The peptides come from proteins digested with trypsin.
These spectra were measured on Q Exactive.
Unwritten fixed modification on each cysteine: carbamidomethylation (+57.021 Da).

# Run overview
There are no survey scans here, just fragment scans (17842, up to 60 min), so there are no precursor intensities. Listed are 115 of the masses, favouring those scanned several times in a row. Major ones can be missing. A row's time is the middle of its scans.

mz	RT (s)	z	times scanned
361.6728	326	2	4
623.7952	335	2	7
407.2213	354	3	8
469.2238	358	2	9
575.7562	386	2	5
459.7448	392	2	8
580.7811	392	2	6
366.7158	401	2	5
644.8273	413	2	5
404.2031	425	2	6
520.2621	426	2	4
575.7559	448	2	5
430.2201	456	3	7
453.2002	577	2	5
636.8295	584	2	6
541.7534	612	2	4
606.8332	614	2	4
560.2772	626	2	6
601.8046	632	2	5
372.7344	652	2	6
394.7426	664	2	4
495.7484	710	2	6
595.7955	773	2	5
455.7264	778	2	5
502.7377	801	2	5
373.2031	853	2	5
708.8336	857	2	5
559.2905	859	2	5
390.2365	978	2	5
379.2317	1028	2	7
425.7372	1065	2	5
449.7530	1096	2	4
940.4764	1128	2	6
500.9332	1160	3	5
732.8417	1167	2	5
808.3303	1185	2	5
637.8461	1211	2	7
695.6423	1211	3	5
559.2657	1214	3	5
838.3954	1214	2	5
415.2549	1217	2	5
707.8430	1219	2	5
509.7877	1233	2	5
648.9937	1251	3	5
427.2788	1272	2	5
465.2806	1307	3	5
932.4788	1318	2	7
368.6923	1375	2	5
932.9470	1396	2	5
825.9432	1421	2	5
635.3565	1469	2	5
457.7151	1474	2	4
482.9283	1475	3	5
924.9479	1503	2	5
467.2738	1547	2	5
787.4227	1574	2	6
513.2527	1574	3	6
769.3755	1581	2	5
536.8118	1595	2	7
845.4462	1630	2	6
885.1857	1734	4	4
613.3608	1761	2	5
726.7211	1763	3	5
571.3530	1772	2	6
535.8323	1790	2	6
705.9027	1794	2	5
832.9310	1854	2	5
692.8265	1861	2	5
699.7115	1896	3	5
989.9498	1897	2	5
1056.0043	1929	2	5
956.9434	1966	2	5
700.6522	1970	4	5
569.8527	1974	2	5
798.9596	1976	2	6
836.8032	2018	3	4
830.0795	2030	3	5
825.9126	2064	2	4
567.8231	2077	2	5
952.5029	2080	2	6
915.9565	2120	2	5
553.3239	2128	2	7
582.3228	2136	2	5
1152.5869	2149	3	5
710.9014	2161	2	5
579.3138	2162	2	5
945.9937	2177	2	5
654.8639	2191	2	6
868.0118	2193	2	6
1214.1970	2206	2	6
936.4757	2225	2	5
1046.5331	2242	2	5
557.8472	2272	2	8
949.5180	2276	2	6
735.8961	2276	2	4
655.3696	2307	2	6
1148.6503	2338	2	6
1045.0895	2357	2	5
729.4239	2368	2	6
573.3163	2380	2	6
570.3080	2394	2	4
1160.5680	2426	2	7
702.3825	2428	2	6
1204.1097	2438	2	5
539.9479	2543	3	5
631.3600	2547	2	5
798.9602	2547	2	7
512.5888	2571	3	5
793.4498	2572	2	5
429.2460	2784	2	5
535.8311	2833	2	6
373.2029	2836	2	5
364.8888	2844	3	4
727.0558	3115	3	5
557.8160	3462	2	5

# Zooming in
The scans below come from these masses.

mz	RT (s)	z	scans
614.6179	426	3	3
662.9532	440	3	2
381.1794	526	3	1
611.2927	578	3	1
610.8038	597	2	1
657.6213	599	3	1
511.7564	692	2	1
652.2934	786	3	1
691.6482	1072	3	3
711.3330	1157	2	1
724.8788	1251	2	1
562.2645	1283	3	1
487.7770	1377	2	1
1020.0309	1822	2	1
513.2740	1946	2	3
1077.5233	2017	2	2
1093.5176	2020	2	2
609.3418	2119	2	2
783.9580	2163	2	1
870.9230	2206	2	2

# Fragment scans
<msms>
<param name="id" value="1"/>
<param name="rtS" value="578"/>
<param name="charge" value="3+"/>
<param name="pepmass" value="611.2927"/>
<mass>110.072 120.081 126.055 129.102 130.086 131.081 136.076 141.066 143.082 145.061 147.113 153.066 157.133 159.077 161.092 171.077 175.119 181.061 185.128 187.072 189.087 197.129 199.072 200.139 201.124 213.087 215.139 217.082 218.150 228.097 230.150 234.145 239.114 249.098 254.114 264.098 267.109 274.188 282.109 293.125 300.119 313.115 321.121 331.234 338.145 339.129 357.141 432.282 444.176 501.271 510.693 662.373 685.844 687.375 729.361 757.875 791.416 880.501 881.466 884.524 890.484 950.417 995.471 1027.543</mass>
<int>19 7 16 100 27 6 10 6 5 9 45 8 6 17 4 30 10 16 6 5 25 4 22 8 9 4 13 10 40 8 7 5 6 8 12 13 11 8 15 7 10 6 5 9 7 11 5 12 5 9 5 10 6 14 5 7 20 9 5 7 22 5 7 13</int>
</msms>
Sequences that fit: {"ESTGSGANTHVETETLAK": 0.99}
Peak identities: y1 147.113 | y2 218.150 | y3 331.234 | y4 432.282 | y6 662.373 | y7 791.416 | y8 890.484 | y9 1027.543 | y13^2 685.844 | y14^2 729.361 | y15^2 757.875 | b2 217.082 | y1-H2O 129.102 | y1-NH3 130.086 | y2-H2O 200.139 | y2-NH3 201.124 | b2-H2O 199.072 | b3-H2O 300.119 | b4-H2O 357.141 | b5-H2O 444.176 | a2 189.087 | internal TG-CO 131.081 | internal TG-H2O 141.066 | internal GS 145.061 | internal LA-CO 157.133 | internal TG 159.077 | internal LA 185.128 | internal TL-H2O 197.129 | internal TL 215.139 | internal TH 239.114 | immonium H 110.072

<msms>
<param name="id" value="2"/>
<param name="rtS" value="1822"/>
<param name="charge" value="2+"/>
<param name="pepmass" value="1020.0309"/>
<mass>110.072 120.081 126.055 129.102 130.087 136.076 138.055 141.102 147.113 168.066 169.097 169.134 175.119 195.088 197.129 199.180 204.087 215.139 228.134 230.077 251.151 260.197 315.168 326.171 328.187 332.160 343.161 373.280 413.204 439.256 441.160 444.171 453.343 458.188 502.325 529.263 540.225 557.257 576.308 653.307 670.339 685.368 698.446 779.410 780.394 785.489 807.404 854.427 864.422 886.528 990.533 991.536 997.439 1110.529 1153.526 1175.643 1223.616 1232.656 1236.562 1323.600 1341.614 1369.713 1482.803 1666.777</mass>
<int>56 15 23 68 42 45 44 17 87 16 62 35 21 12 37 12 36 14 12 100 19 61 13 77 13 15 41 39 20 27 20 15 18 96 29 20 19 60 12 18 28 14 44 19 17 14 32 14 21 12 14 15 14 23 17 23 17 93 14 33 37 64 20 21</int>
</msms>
Sequences that fit: no peptide assigned

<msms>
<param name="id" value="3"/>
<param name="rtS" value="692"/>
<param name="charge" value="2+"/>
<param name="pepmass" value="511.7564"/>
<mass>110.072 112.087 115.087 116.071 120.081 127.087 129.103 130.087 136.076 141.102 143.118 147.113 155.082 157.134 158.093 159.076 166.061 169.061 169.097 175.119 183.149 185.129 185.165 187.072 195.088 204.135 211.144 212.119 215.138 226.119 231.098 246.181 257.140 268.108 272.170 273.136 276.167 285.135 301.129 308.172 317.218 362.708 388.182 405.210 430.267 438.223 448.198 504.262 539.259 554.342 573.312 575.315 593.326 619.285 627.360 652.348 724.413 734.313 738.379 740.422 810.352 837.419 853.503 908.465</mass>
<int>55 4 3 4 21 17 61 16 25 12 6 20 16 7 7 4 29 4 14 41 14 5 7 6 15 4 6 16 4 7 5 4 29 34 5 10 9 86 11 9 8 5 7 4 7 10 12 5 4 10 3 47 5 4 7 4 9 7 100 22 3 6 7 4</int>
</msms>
Sequences that fit: {"FHYGITER": 0.50, "FHYGLTER": 0.50}
These differ only by I and L, which have the same mass.
Peak identities for the first candidate: y1 175.119 | y3 405.210 | y5 575.315 | y6 738.379 | y7^2 438.223 | b2 285.135 | b3 448.198 | y1-NH3 158.093 | y3-NH3 388.182 | a2 257.140 | internal IT 215.138 | internal TE 231.098 | internal HY-CO 273.136 | internal HY 301.129 | immonium H 110.072 | immonium R-NH3 112.087 | immonium F 120.081 | immonium Y 136.076

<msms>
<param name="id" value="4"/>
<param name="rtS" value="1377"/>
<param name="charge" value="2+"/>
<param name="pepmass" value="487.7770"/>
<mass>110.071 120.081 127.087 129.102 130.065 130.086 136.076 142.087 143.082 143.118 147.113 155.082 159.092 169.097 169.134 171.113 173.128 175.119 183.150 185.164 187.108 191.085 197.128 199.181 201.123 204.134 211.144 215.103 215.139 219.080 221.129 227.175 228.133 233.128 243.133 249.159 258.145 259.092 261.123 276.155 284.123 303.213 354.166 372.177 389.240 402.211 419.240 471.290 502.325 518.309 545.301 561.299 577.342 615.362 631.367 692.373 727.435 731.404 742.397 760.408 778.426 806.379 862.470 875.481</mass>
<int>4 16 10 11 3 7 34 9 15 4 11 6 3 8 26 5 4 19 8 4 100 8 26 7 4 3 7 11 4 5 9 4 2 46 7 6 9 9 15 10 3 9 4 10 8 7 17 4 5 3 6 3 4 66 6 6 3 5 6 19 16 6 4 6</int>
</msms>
Sequences that fit: {"VPYPVPFR": 0.95}
Peak identities: y1 175.119 | y3 419.240 | y4 518.309 | y5 615.362 | y6 778.426 | y7 875.481 | b2 197.128 | y3-NH3 402.211 | a2 169.134 | immonium F 120.081 | immonium Y 136.076

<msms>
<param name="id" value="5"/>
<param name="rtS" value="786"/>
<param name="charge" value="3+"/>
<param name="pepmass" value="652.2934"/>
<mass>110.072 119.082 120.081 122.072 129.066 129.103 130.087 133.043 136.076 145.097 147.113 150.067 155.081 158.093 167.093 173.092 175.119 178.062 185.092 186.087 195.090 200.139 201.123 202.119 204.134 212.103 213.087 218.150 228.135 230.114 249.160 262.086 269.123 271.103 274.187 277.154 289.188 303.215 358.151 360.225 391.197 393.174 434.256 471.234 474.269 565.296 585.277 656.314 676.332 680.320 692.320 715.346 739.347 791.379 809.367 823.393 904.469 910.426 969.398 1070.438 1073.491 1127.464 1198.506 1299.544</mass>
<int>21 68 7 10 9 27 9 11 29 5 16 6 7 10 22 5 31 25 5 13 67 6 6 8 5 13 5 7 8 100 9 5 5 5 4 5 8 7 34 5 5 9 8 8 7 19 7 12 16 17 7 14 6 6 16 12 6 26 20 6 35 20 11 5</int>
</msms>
Sequences that fit: {"GHYLNATAGTCEDMMKR": 0.99}
Peak identities: y1 175.119 | y2 303.215 | y3 434.256 | y4 565.296 | y5 680.320 | y6 809.367 | y7 969.398 | y8 1070.438 | y9 1127.464 | y10 1198.506 | y11 1299.544 | b2 195.090 | b3 358.151 | b4 471.234 | b5 585.277 | b6 656.314 | y1-NH3 158.093 | b7-H2O 739.347 | a2 167.093 | internal TAG-H2O 212.103 | internal TAG 230.114 | internal YLN 391.197 | immonium H 110.072 | immonium C(cam) 133.043 | immonium Y 136.076

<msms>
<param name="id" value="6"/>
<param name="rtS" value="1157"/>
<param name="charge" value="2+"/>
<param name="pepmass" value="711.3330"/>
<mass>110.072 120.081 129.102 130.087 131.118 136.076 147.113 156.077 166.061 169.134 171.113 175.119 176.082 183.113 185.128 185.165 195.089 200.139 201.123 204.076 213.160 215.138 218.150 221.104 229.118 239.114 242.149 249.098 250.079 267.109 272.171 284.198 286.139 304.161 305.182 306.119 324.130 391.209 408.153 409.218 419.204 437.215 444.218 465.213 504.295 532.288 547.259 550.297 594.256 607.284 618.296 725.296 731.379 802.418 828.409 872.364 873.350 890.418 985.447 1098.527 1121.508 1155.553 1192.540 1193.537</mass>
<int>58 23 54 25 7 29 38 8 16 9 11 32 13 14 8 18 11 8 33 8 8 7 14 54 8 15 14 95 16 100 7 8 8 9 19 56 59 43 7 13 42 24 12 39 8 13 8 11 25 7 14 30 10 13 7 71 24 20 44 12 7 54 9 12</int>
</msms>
Sequences that fit: {"EHGLIFMECSAK": 0.99}
Peak identities: y1 147.113 | y2 218.150 | y3 305.182 | y4 465.213 | y5 594.256 | y6 725.296 | y7 872.364 | y8 985.447 | y9 1098.527 | y10 1155.553 | b2 267.109 | b3 324.130 | b4 437.215 | b5 550.297 | b7 828.409 | y1-H2O 129.102 | y1-NH3 130.087 | y2-H2O 200.139 | y2-NH3 201.123 | b2-H2O 249.098 | b3-H2O 306.119 | b4-H2O 419.204 | b5-H2O 532.288 | a2 239.114 | a4 409.218 | internal GL 171.113 | internal HG 195.089 | internal GLI 284.198 | immonium H 110.072 | immonium F 120.081

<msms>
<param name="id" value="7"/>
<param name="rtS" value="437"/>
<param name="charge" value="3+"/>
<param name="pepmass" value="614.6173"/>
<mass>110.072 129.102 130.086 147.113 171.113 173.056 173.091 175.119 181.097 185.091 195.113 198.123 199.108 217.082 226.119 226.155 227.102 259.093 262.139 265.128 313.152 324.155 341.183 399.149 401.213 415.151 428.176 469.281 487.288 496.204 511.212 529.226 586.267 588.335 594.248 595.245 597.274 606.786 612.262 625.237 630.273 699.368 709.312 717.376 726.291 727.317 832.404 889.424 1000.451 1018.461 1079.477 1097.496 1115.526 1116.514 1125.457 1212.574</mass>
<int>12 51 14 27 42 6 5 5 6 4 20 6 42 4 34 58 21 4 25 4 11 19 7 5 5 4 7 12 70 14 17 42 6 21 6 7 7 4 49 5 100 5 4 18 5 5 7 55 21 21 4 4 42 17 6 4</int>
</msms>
Sequences that fit: none found

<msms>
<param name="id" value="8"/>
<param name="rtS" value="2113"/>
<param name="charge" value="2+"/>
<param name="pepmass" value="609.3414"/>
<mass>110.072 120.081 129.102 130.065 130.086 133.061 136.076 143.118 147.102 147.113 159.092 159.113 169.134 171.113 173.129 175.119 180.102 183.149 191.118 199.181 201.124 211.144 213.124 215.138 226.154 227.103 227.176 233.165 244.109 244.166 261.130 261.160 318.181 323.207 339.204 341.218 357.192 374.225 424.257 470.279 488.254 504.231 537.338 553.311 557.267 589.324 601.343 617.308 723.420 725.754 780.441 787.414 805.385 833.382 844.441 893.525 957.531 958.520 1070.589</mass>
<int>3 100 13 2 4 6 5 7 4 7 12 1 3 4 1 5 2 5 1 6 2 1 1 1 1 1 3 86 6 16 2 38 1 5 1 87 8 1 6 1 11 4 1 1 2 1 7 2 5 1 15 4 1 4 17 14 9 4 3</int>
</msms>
Sequences that fit: {"FLLGWLM[+15.9949]PPK": 0.99}
Peak identities: y1 147.113 | y2 244.166 | y3 341.218 | y4 488.254 | y5 601.343 | y6 787.414 | y7 844.441 | y8 957.531 | b2 261.160 | y1-H2O 129.102 | y1-NH3 130.086 | y2-H2O 226.154 | y3-H2O 323.207 | y4-CH4SO 424.257 | y5-CH4SO 537.338 | y6-CH4SO 723.420 | y7-CH4SO 780.441 | y8-CH4SO 893.525 | a2 233.165 | internal LG-CO 143.118 | internal LG 171.113 | internal LL-CO 199.181 | internal LL 227.176 | internal GW 244.109 | internal LGW 357.192 | internal LLGW 470.279 | internal GWLM[+15.9949] 504.231 | immonium F 120.081 | immonium W 159.092

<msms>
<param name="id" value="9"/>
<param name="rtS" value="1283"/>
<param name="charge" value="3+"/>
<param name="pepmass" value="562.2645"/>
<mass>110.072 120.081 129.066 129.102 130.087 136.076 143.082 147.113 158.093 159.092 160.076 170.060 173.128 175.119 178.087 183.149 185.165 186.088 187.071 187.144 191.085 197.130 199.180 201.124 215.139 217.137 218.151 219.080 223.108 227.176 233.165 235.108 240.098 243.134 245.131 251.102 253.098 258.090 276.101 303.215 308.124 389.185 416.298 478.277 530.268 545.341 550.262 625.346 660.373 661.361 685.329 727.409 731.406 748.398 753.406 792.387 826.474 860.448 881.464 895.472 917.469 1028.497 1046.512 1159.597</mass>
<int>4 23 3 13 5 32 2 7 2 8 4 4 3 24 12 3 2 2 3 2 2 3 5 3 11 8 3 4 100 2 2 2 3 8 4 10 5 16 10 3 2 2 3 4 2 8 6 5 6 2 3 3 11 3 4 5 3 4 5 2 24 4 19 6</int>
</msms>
Sequences that fit: {"SYGSMLEGEADELKR": 0.99}
Peak identities: y1 175.119 | y2 303.215 | y3 416.298 | y4 545.341 | y5 660.373 | y6 731.406 | y7 860.448 | y8 917.469 | y9 1046.512 | y10 1159.597 | b2 251.102 | b3 308.124 | y1-NH3 158.093 | y9-H2O 1028.497 | a2 223.108 | internal EG 187.071 | internal SM-CO 191.085 | internal LE-CO 215.139 | internal ML-CO 217.137 | internal SM 219.080 | internal LE 243.134 | internal ML 245.131 | internal GSM-H2O 258.090 | internal GSM 276.101 | internal GSML 389.185 | immonium Y 136.076

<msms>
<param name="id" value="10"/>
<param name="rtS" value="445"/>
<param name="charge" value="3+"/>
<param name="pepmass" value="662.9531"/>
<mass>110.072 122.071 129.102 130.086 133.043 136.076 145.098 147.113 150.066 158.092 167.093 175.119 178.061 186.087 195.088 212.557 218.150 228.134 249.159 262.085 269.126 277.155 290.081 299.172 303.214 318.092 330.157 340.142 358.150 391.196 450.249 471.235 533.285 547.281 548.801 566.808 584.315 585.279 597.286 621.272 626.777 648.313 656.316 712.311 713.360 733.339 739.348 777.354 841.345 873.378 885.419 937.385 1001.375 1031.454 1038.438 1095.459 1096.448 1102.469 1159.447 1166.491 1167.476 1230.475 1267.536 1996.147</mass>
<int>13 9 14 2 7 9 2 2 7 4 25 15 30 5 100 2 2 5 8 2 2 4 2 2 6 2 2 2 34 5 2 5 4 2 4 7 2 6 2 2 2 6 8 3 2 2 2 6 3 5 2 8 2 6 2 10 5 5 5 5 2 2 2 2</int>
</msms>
Compared with scan 5, the neutral mass is about 31.98 Da heavier. Shared peaks include scan 5's b2, b3, b4, b5, b6, y1 and y2. Moved by the same mass: that scan's y4 to 597.286, y5 to 712.311, y6 to 841.345, y7 to 1001.375, y9 to 1159.447.
Sequences that fit: {"GHYLNATAGTCEDM[+15.9949]M[+15.9949]KR": 0.99}
Peak identities: y1 175.119 | y2 303.214 | y3 450.249 | y4 597.286 | y5 712.311 | y6 841.345 | y7 1001.375 | y9 1159.447 | y10 1230.475 | b2 195.088 | b3 358.150 | b4 471.235 | b5 585.279 | b6 656.316 | b9 885.419 | y1-NH3 158.092 | y4-CH4SO 533.285 | y5-CH4SO 648.313 | y6-CH4SO 777.354 | y7-CH4SO 937.385 | y8-CH4SO 1038.438 | y9-CH4SO 1095.459 | y10-CH4SO 1166.491 | y11-CH4SO 1267.536 | b3-H2O 340.142 | b7-H2O 739.348 | a2 167.093 | a3 330.157 | internal NA 186.087 | internal LN 228.134 | internal YL-CO 249.159 | internal TC 262.085 | internal YL 277.155 | internal CE 290.081 | internal LNA 299.172 | internal YLN 391.196 | immonium H 110.072 | immonium C(cam) 133.043 | immonium Y 136.076

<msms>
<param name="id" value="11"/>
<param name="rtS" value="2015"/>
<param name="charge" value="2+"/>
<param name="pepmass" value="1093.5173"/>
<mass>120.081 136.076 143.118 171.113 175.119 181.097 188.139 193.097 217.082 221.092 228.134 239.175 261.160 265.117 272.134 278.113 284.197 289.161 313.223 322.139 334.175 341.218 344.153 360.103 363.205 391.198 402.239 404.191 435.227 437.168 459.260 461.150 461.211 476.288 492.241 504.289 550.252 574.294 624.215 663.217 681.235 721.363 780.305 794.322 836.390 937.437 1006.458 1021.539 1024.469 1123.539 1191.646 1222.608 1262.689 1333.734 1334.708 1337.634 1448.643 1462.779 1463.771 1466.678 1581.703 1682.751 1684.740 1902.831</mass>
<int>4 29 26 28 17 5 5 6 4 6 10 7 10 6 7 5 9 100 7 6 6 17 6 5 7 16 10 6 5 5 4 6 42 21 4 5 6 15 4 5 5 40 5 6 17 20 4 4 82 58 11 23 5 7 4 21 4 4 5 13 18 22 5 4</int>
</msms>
Sequences that fit: unknown

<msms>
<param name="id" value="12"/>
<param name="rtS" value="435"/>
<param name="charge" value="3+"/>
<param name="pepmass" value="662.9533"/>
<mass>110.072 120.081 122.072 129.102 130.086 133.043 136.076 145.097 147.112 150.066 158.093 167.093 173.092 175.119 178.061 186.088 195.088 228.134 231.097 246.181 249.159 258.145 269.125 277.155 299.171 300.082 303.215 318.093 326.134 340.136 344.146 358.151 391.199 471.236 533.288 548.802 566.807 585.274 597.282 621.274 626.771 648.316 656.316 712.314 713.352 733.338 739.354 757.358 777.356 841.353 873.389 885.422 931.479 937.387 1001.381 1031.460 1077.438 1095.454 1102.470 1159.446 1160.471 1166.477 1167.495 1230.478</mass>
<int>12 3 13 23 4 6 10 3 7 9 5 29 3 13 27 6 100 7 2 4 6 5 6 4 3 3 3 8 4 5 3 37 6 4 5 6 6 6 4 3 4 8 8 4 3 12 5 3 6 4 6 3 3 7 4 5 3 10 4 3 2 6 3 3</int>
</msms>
The same precursor as scan 10 and at about the same time. Recurring here: that scan's y1, y2, y4, y5, y6, y7, y9 and y10.
Sequences that fit: {"GHYLNATAGTCEDM[+15.9949]M[+15.9949]KR": 0.99}
Peak identities: y1 175.119 | y2 303.215 | y4 597.282 | y5 712.314 | y6 841.353 | y7 1001.381 | y9 1159.446 | y10 1230.478 | b2 195.088 | b3 358.151 | b4 471.236 | b5 585.274 | b6 656.316 | b7 757.358 | b9 885.422 | y1-NH3 158.093 | y4-CH4SO 533.288 | y5-CH4SO 648.316 | y6-CH4SO 777.356 | y7-CH4SO 937.387 | y9-CH4SO 1095.454 | b3-H2O 340.136 | b7-H2O 739.354 | a2 167.093 | internal AT-CO 145.097 | internal AT 173.092 | internal NA 186.088 | internal LN 228.134 | internal YL-CO 249.159 | internal YL 277.155 | internal LNA 299.171 | internal YLN 391.199 | immonium H 110.072 | immonium C(cam) 133.043 | immonium Y 136.076

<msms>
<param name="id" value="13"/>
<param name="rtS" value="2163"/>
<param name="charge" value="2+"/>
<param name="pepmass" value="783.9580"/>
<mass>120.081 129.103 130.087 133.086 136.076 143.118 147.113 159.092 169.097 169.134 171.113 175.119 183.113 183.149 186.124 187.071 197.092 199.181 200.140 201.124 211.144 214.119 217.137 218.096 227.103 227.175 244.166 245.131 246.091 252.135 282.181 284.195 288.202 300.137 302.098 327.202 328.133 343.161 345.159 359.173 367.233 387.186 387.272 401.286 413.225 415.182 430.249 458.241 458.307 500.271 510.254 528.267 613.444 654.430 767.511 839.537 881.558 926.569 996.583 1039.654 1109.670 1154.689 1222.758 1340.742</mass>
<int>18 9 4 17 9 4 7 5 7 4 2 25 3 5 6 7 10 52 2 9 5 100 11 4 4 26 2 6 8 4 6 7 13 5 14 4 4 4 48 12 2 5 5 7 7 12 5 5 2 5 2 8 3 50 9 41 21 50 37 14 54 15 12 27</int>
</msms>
Sequences that fit: {"VNMILDNLPVAVIR": 0.99}
Peak identities: y1 175.119 | y2 288.202 | y3 387.272 | y4 458.307 | y6 654.430 | y7 767.511 | y8 881.558 | y9 996.583 | y10 1109.670 | y11 1222.758 | b2 214.119 | b3 345.159 | b4 458.241 | b2-NH3 197.092 | b3-NH3 328.133 | a2 186.124 | a4 430.249 | internal VA-CO 143.118 | internal VA 171.113 | internal LP-CO 183.149 | internal IL-CO 199.181 | internal LP 211.144 | internal MI-CO 217.137 | internal NM-CO 218.096 | internal IL 227.175 | internal MI 245.131 | internal NM 246.091 | internal AVI 284.195 | internal LDN 343.161 | internal NMI 359.173 | internal PVAV 367.233

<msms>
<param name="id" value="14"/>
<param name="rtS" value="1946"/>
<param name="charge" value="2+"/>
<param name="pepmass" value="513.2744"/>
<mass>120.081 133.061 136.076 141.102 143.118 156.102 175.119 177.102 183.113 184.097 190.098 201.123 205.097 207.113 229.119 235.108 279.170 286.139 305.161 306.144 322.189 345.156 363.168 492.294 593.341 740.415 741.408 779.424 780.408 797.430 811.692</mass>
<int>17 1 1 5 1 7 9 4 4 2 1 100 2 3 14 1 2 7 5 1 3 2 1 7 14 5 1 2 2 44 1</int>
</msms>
Sequences that fit: unidentified

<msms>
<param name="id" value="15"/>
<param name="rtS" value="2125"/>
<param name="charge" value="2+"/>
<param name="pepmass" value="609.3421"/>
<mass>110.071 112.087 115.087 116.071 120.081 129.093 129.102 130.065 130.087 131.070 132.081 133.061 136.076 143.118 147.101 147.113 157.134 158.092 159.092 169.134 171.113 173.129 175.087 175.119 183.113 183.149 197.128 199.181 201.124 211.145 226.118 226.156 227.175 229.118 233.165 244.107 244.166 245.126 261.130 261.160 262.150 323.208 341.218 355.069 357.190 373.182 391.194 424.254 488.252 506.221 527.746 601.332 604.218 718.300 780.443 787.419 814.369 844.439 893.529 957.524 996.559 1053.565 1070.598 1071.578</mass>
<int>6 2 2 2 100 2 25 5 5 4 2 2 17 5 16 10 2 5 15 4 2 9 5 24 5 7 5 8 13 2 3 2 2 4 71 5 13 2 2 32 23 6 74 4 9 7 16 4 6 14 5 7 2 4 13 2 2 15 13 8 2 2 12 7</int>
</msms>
The same precursor as scan 8 and at about the same time. Shared peaks include that scan's y1, y2, y3, y4, y5, y6, y7 and y8.
Sequences that fit: {"FLLGWLM[+15.9949]PPK": 0.99}
Peak identities: y1 147.113 | y2 244.166 | y3 341.218 | y4 488.252 | y5 601.332 | y6 787.419 | y7 844.439 | y8 957.524 | y9 1070.598 | b2 261.160 | b9 1071.578 | y1-H2O 129.102 | y1-NH3 130.087 | y2-H2O 226.156 | y3-H2O 323.208 | y4-CH4SO 424.254 | y7-CH4SO 780.443 | y8-CH4SO 893.529 | b9-H2O 1053.565 | a2 233.165 | internal LG-CO 143.118 | internal LG 171.113 | internal LL-CO 199.181 | internal LL 227.175 | internal GW 244.107 | internal LGW 357.190 | immonium F 120.081 | immonium W 159.092

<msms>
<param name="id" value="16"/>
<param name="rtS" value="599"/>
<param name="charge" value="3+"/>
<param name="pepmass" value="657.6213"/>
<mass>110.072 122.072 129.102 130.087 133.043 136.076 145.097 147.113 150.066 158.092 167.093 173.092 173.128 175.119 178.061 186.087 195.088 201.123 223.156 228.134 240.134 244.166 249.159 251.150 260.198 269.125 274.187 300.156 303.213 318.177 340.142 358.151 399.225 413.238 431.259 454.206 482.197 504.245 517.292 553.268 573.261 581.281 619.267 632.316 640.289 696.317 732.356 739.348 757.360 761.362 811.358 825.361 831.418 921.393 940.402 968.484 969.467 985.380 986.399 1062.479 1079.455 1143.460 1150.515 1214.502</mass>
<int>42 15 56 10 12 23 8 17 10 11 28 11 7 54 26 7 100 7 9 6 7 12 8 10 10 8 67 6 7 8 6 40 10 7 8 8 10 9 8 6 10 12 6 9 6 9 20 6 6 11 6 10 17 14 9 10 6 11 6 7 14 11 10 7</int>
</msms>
Against scan 10, the neutral mass is about 16.00 Da lighter. Shared peaks include scan 10's b2, b3, y1 and y2. Shifted by that mass: that scan's y5 to 696.317, y6 to 825.361, y7 to 985.380, y9 to 1143.460, y10 to 1214.502.
Sequences that fit: {"GHYLNATAGTCEDM[+15.9949]MKR": 0.70, "GHYLNATAGTCEDMM[+15.9949]KR": 0.30}
The peaks do not settle the modification site.
Peak identities for the first candidate: y1 175.119 | y2 303.213 | y5 696.317 | y6 825.361 | y7 985.380 | y9 1143.460 | y10 1214.502 | b2 195.088 | b3 358.151 | b7 757.360 | y1-NH3 158.092 | y4-CH4SO 517.292 | y5-CH4SO 632.316 | y6-CH4SO 761.362 | y7-CH4SO 921.393 | y9-CH4SO 1079.455 | b3-H2O 340.142 | b7-H2O 739.348 | a2 167.093 | internal AT-CO 145.097 | internal AT 173.092 | internal NA 186.087 | internal LN 228.134 | immonium H 110.072 | immonium C(cam) 133.043 | immonium Y 136.076

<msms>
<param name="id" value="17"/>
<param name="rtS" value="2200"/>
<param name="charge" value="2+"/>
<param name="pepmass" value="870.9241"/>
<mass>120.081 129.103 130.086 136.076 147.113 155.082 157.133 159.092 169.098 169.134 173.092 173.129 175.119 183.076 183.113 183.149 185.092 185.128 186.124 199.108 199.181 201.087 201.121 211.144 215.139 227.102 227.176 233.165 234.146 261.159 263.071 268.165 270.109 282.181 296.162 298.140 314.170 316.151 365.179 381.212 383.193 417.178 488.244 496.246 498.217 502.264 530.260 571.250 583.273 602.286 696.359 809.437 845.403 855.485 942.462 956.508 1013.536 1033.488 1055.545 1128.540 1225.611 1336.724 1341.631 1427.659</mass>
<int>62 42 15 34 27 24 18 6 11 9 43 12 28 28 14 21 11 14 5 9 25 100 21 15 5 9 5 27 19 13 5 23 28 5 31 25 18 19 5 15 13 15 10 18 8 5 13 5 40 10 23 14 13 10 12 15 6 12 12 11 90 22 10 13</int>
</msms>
Sequences that fit: {"EALSDPGDFLLSDFSK": 0.99}
Peak identities: y1 147.113 | y2 234.146 | y3 381.212 | y4 496.246 | y5 583.273 | y6 696.359 | y7 809.437 | y8 956.508 | y10 1128.540 | y11 1225.611 | y13 1427.659 | b2 201.087 | b3 314.170 | y1-H2O 129.103 | y1-NH3 130.086 | b2-H2O 183.076 | b3-H2O 296.162 | b4-H2O 383.193 | b5-H2O 498.217 | a2 173.092 | internal PG 155.082 | internal AL-CO 157.133 | internal LS-CO 173.129 | internal LS-H2O 183.113 | internal AL 185.128 | internal LL-CO 199.181 | internal LS 201.121 | internal LL 227.176 | internal FL-CO 233.165 | internal FL 261.159 | internal DPG 270.109 | internal LSD-H2O 298.140 | internal LSD 316.151 | internal PGDF 417.178 | internal PGDFL 530.260 | immonium F 120.081

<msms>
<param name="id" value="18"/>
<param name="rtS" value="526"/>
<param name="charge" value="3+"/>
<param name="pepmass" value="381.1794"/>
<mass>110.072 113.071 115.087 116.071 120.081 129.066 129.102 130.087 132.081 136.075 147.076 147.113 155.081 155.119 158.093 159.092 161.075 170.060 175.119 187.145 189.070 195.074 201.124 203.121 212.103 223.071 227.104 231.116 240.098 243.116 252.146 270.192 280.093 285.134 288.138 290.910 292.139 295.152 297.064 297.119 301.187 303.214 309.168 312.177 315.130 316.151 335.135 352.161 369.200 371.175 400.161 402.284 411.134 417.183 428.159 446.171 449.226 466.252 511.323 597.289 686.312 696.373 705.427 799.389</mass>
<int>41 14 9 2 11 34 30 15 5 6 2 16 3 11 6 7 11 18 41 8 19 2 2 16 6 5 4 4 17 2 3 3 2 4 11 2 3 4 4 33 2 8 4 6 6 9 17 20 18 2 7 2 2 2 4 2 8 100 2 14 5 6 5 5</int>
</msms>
Sequences that fit: {"EQGMVMPGHR": 0.99}
Peak identities: y1 175.119 | y2 312.177 | y3 369.200 | y4 466.252 | y5 597.289 | b3 315.130 | b4 446.171 | y1-NH3 158.093 | y2-NH3 295.152 | y4-NH3 449.226 | b2-H2O 240.098 | b3-H2O 297.119 | b4-H2O 428.159 | internal PG 155.081 | internal GM-CO 161.075 | internal GM 189.070 | internal MV-CO 203.121 | internal MV 231.116 | internal GMV 288.138 | internal PGH 292.139 | immonium H 110.072

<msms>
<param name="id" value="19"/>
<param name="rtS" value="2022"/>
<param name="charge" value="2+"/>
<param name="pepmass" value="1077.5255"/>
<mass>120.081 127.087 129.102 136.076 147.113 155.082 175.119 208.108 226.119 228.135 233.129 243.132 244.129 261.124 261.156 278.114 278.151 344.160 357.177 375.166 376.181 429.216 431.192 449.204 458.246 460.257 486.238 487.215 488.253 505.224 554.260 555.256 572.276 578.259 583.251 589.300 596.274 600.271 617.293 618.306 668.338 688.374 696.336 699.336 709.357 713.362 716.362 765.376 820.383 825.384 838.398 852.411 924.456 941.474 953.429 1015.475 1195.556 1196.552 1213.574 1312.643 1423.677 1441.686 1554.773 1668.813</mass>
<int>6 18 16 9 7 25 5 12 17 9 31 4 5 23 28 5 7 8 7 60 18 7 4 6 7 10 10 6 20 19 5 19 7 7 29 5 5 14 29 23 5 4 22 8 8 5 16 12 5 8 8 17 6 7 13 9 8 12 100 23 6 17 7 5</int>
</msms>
Sequences that fit: {"GPAPYNLEVPTYSFLEDNK": 0.99}
Peak identities: y1 147.113 | y2 261.156 | y3 376.181 | y4 505.224 | y5 618.306 | y6 765.376 | y7 852.411 | y8 1015.475 | y10 1213.574 | y11 1312.643 | y12 1441.686 | y13 1554.773 | y14 1668.813 | b2 155.082 | b3 226.119 | b5 486.238 | b7 713.362 | b9 941.474 | y1-H2O 129.102 | y2-NH3 244.129 | y4-H2O 487.215 | y10-H2O 1195.556 | y10-NH3 1196.552 | y12-H2O 1423.677 | b3-H2O 208.108 | b6-NH3 583.251 | b7-NH3 696.336 | b8-NH3 825.384 | a2 127.087 | internal NL 228.135 | internal PY-CO 233.129 | internal LE 243.132 | internal PY 261.124 | internal YN 278.114 | internal NLE 357.177 | internal PYN 375.166 | internal PAPY 429.216 | internal PTYS 449.204 | internal PYNL 488.253 | internal PTYSF 596.274 | internal PYNLE 617.293 | internal PTYSFL 709.357 | internal PYNLEV 716.362 | immonium F 120.081 | immonium Y 136.076

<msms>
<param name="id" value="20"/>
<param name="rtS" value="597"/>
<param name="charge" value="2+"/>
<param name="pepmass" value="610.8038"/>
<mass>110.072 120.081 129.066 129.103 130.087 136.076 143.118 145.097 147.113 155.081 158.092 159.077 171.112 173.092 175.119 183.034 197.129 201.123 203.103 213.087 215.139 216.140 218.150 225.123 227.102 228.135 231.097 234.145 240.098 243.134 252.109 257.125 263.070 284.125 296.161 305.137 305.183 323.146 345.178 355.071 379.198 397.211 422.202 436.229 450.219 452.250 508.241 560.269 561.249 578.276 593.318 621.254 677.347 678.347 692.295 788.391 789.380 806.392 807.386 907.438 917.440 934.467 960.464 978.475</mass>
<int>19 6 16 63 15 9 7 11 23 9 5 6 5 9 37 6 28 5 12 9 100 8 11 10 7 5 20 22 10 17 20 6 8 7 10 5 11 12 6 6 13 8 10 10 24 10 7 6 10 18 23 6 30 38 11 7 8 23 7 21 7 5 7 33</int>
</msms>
Sequences that fit: {"EIATEVQSESK": 0.99}
Peak identities: y1 147.113 | y2 234.145 | y4 450.219 | y5 578.276 | y6 677.347 | y7 806.392 | y8 907.438 | y9 978.475 | b2 243.134 | y1-H2O 129.103 | y1-NH3 130.087 | y3-H2O 345.178 | y5-H2O 560.269 | y5-NH3 561.249 | y9-H2O 960.464 | b2-H2O 225.123 | b3-H2O 296.161 | b4-H2O 397.211 | a2 215.139 | internal AT-CO 145.097 | internal AT-H2O 155.081 | internal AT 173.092 | internal TE-CO 203.103 | internal TE-H2O 213.087 | internal VQ 228.135 | internal TE 231.097

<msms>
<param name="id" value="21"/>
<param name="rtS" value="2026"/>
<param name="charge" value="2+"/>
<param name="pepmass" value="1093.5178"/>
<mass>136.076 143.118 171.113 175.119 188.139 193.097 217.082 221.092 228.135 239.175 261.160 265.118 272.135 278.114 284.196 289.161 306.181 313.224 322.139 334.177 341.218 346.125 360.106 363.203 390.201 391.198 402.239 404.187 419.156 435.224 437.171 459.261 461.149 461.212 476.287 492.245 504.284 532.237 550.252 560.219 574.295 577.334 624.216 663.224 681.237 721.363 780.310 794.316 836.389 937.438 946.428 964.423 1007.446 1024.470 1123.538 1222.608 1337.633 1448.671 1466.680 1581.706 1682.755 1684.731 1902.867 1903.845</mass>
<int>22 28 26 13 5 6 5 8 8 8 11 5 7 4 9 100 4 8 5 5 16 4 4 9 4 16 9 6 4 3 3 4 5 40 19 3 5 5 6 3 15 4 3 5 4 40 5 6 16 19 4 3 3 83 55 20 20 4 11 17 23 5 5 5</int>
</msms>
Sequences that fit: unknown

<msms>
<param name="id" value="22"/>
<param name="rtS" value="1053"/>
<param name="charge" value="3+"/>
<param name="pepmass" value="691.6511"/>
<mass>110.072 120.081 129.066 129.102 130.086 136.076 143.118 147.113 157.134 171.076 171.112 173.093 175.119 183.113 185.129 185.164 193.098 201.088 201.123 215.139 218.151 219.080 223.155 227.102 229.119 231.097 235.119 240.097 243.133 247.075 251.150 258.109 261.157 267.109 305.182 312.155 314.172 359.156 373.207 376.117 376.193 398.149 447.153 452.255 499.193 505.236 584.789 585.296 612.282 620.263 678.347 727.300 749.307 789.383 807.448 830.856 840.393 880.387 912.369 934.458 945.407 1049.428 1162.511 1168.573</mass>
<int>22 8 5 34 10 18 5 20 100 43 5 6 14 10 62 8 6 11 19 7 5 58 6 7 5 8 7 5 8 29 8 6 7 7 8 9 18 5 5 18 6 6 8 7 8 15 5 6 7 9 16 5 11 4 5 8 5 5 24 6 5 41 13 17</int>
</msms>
Sequences that fit: {"ALEVTMEHIHYEDENSR": 0.99}
Peak identities: y1 175.119 | y3 376.193 | y4 505.236 | y5 620.263 | y6 749.307 | y7 912.369 | y8 1049.428 | y9 1162.511 | y13^2 830.856 | y14^2 880.387 | b2 185.129 | b3 314.172 | a2 157.134 | internal VT-H2O 183.113 | internal VT 201.123 | internal LE-CO 215.139 | internal HI-CO 223.155 | internal EV 229.119 | internal LE 243.133 | internal HI 251.150 | internal EH 267.109 | internal MEH 398.149 | immonium H 110.072 | immonium Y 136.076

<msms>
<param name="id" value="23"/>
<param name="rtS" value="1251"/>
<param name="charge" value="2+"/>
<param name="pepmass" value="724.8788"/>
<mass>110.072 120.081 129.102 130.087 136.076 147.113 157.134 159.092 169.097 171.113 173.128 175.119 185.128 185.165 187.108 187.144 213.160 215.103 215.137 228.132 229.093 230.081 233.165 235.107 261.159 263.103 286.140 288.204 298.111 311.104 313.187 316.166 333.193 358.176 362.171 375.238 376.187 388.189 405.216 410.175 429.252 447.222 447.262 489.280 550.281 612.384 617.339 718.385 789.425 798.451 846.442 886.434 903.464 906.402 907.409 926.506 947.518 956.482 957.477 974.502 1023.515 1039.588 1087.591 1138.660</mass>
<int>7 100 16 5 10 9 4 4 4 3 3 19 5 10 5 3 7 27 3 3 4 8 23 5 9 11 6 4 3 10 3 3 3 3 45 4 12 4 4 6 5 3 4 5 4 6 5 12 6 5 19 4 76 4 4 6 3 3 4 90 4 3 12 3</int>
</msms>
Sequences that fit: {"VDFIAGGATQNSIR": 0.99}
Peak identities: y1 175.119 | y2 288.204 | y3 375.238 | y4 489.280 | y5 617.339 | y6 718.385 | y7 789.425 | y8 846.442 | y9 903.464 | y10 974.502 | y11 1087.591 | b2 215.103 | b3 362.171 | y9-NH3 886.434 | y10-H2O 956.482 | y10-NH3 957.477 | a2 187.108 | internal IA-CO 157.134 | internal IA 185.128 | internal FI-CO 233.165 | internal DF-CO 235.107 | internal FI 261.159 | internal DF 263.103 | internal DFI 376.187 | internal DFIA 447.222 | immonium F 120.081

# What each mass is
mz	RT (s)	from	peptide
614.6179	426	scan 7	unlabelled
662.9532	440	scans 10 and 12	GHYLNATAGTCEDM[+15.9949]M[+15.9949]KR
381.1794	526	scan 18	EQGMVMPGHR
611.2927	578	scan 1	ESTGSGANTHVETETLAK
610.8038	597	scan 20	EIATEVQSESK
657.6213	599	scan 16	GHYLNATAGTCEDM[+15.9949]MKR (site uncertain)
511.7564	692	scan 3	FHYGITER (I or L uncertain)
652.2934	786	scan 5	GHYLNATAGTCEDMMKR
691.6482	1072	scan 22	ALEVTMEHIHYEDENSR
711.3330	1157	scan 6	EHGLIFMECSAK
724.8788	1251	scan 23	VDFIAGGATQNSIR
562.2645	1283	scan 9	SYGSMLEGEADELKR
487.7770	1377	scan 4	VPYPVPFR
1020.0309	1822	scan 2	unlabelled
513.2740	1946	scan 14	unlabelled
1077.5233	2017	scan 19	GPAPYNLEVPTYSFLEDNK
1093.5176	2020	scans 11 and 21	unlabelled
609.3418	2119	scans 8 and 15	FLLGWLM[+15.9949]PPK
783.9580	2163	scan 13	VNMILDNLPVAVIR
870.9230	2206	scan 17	EALSDPGDFLLSDFSK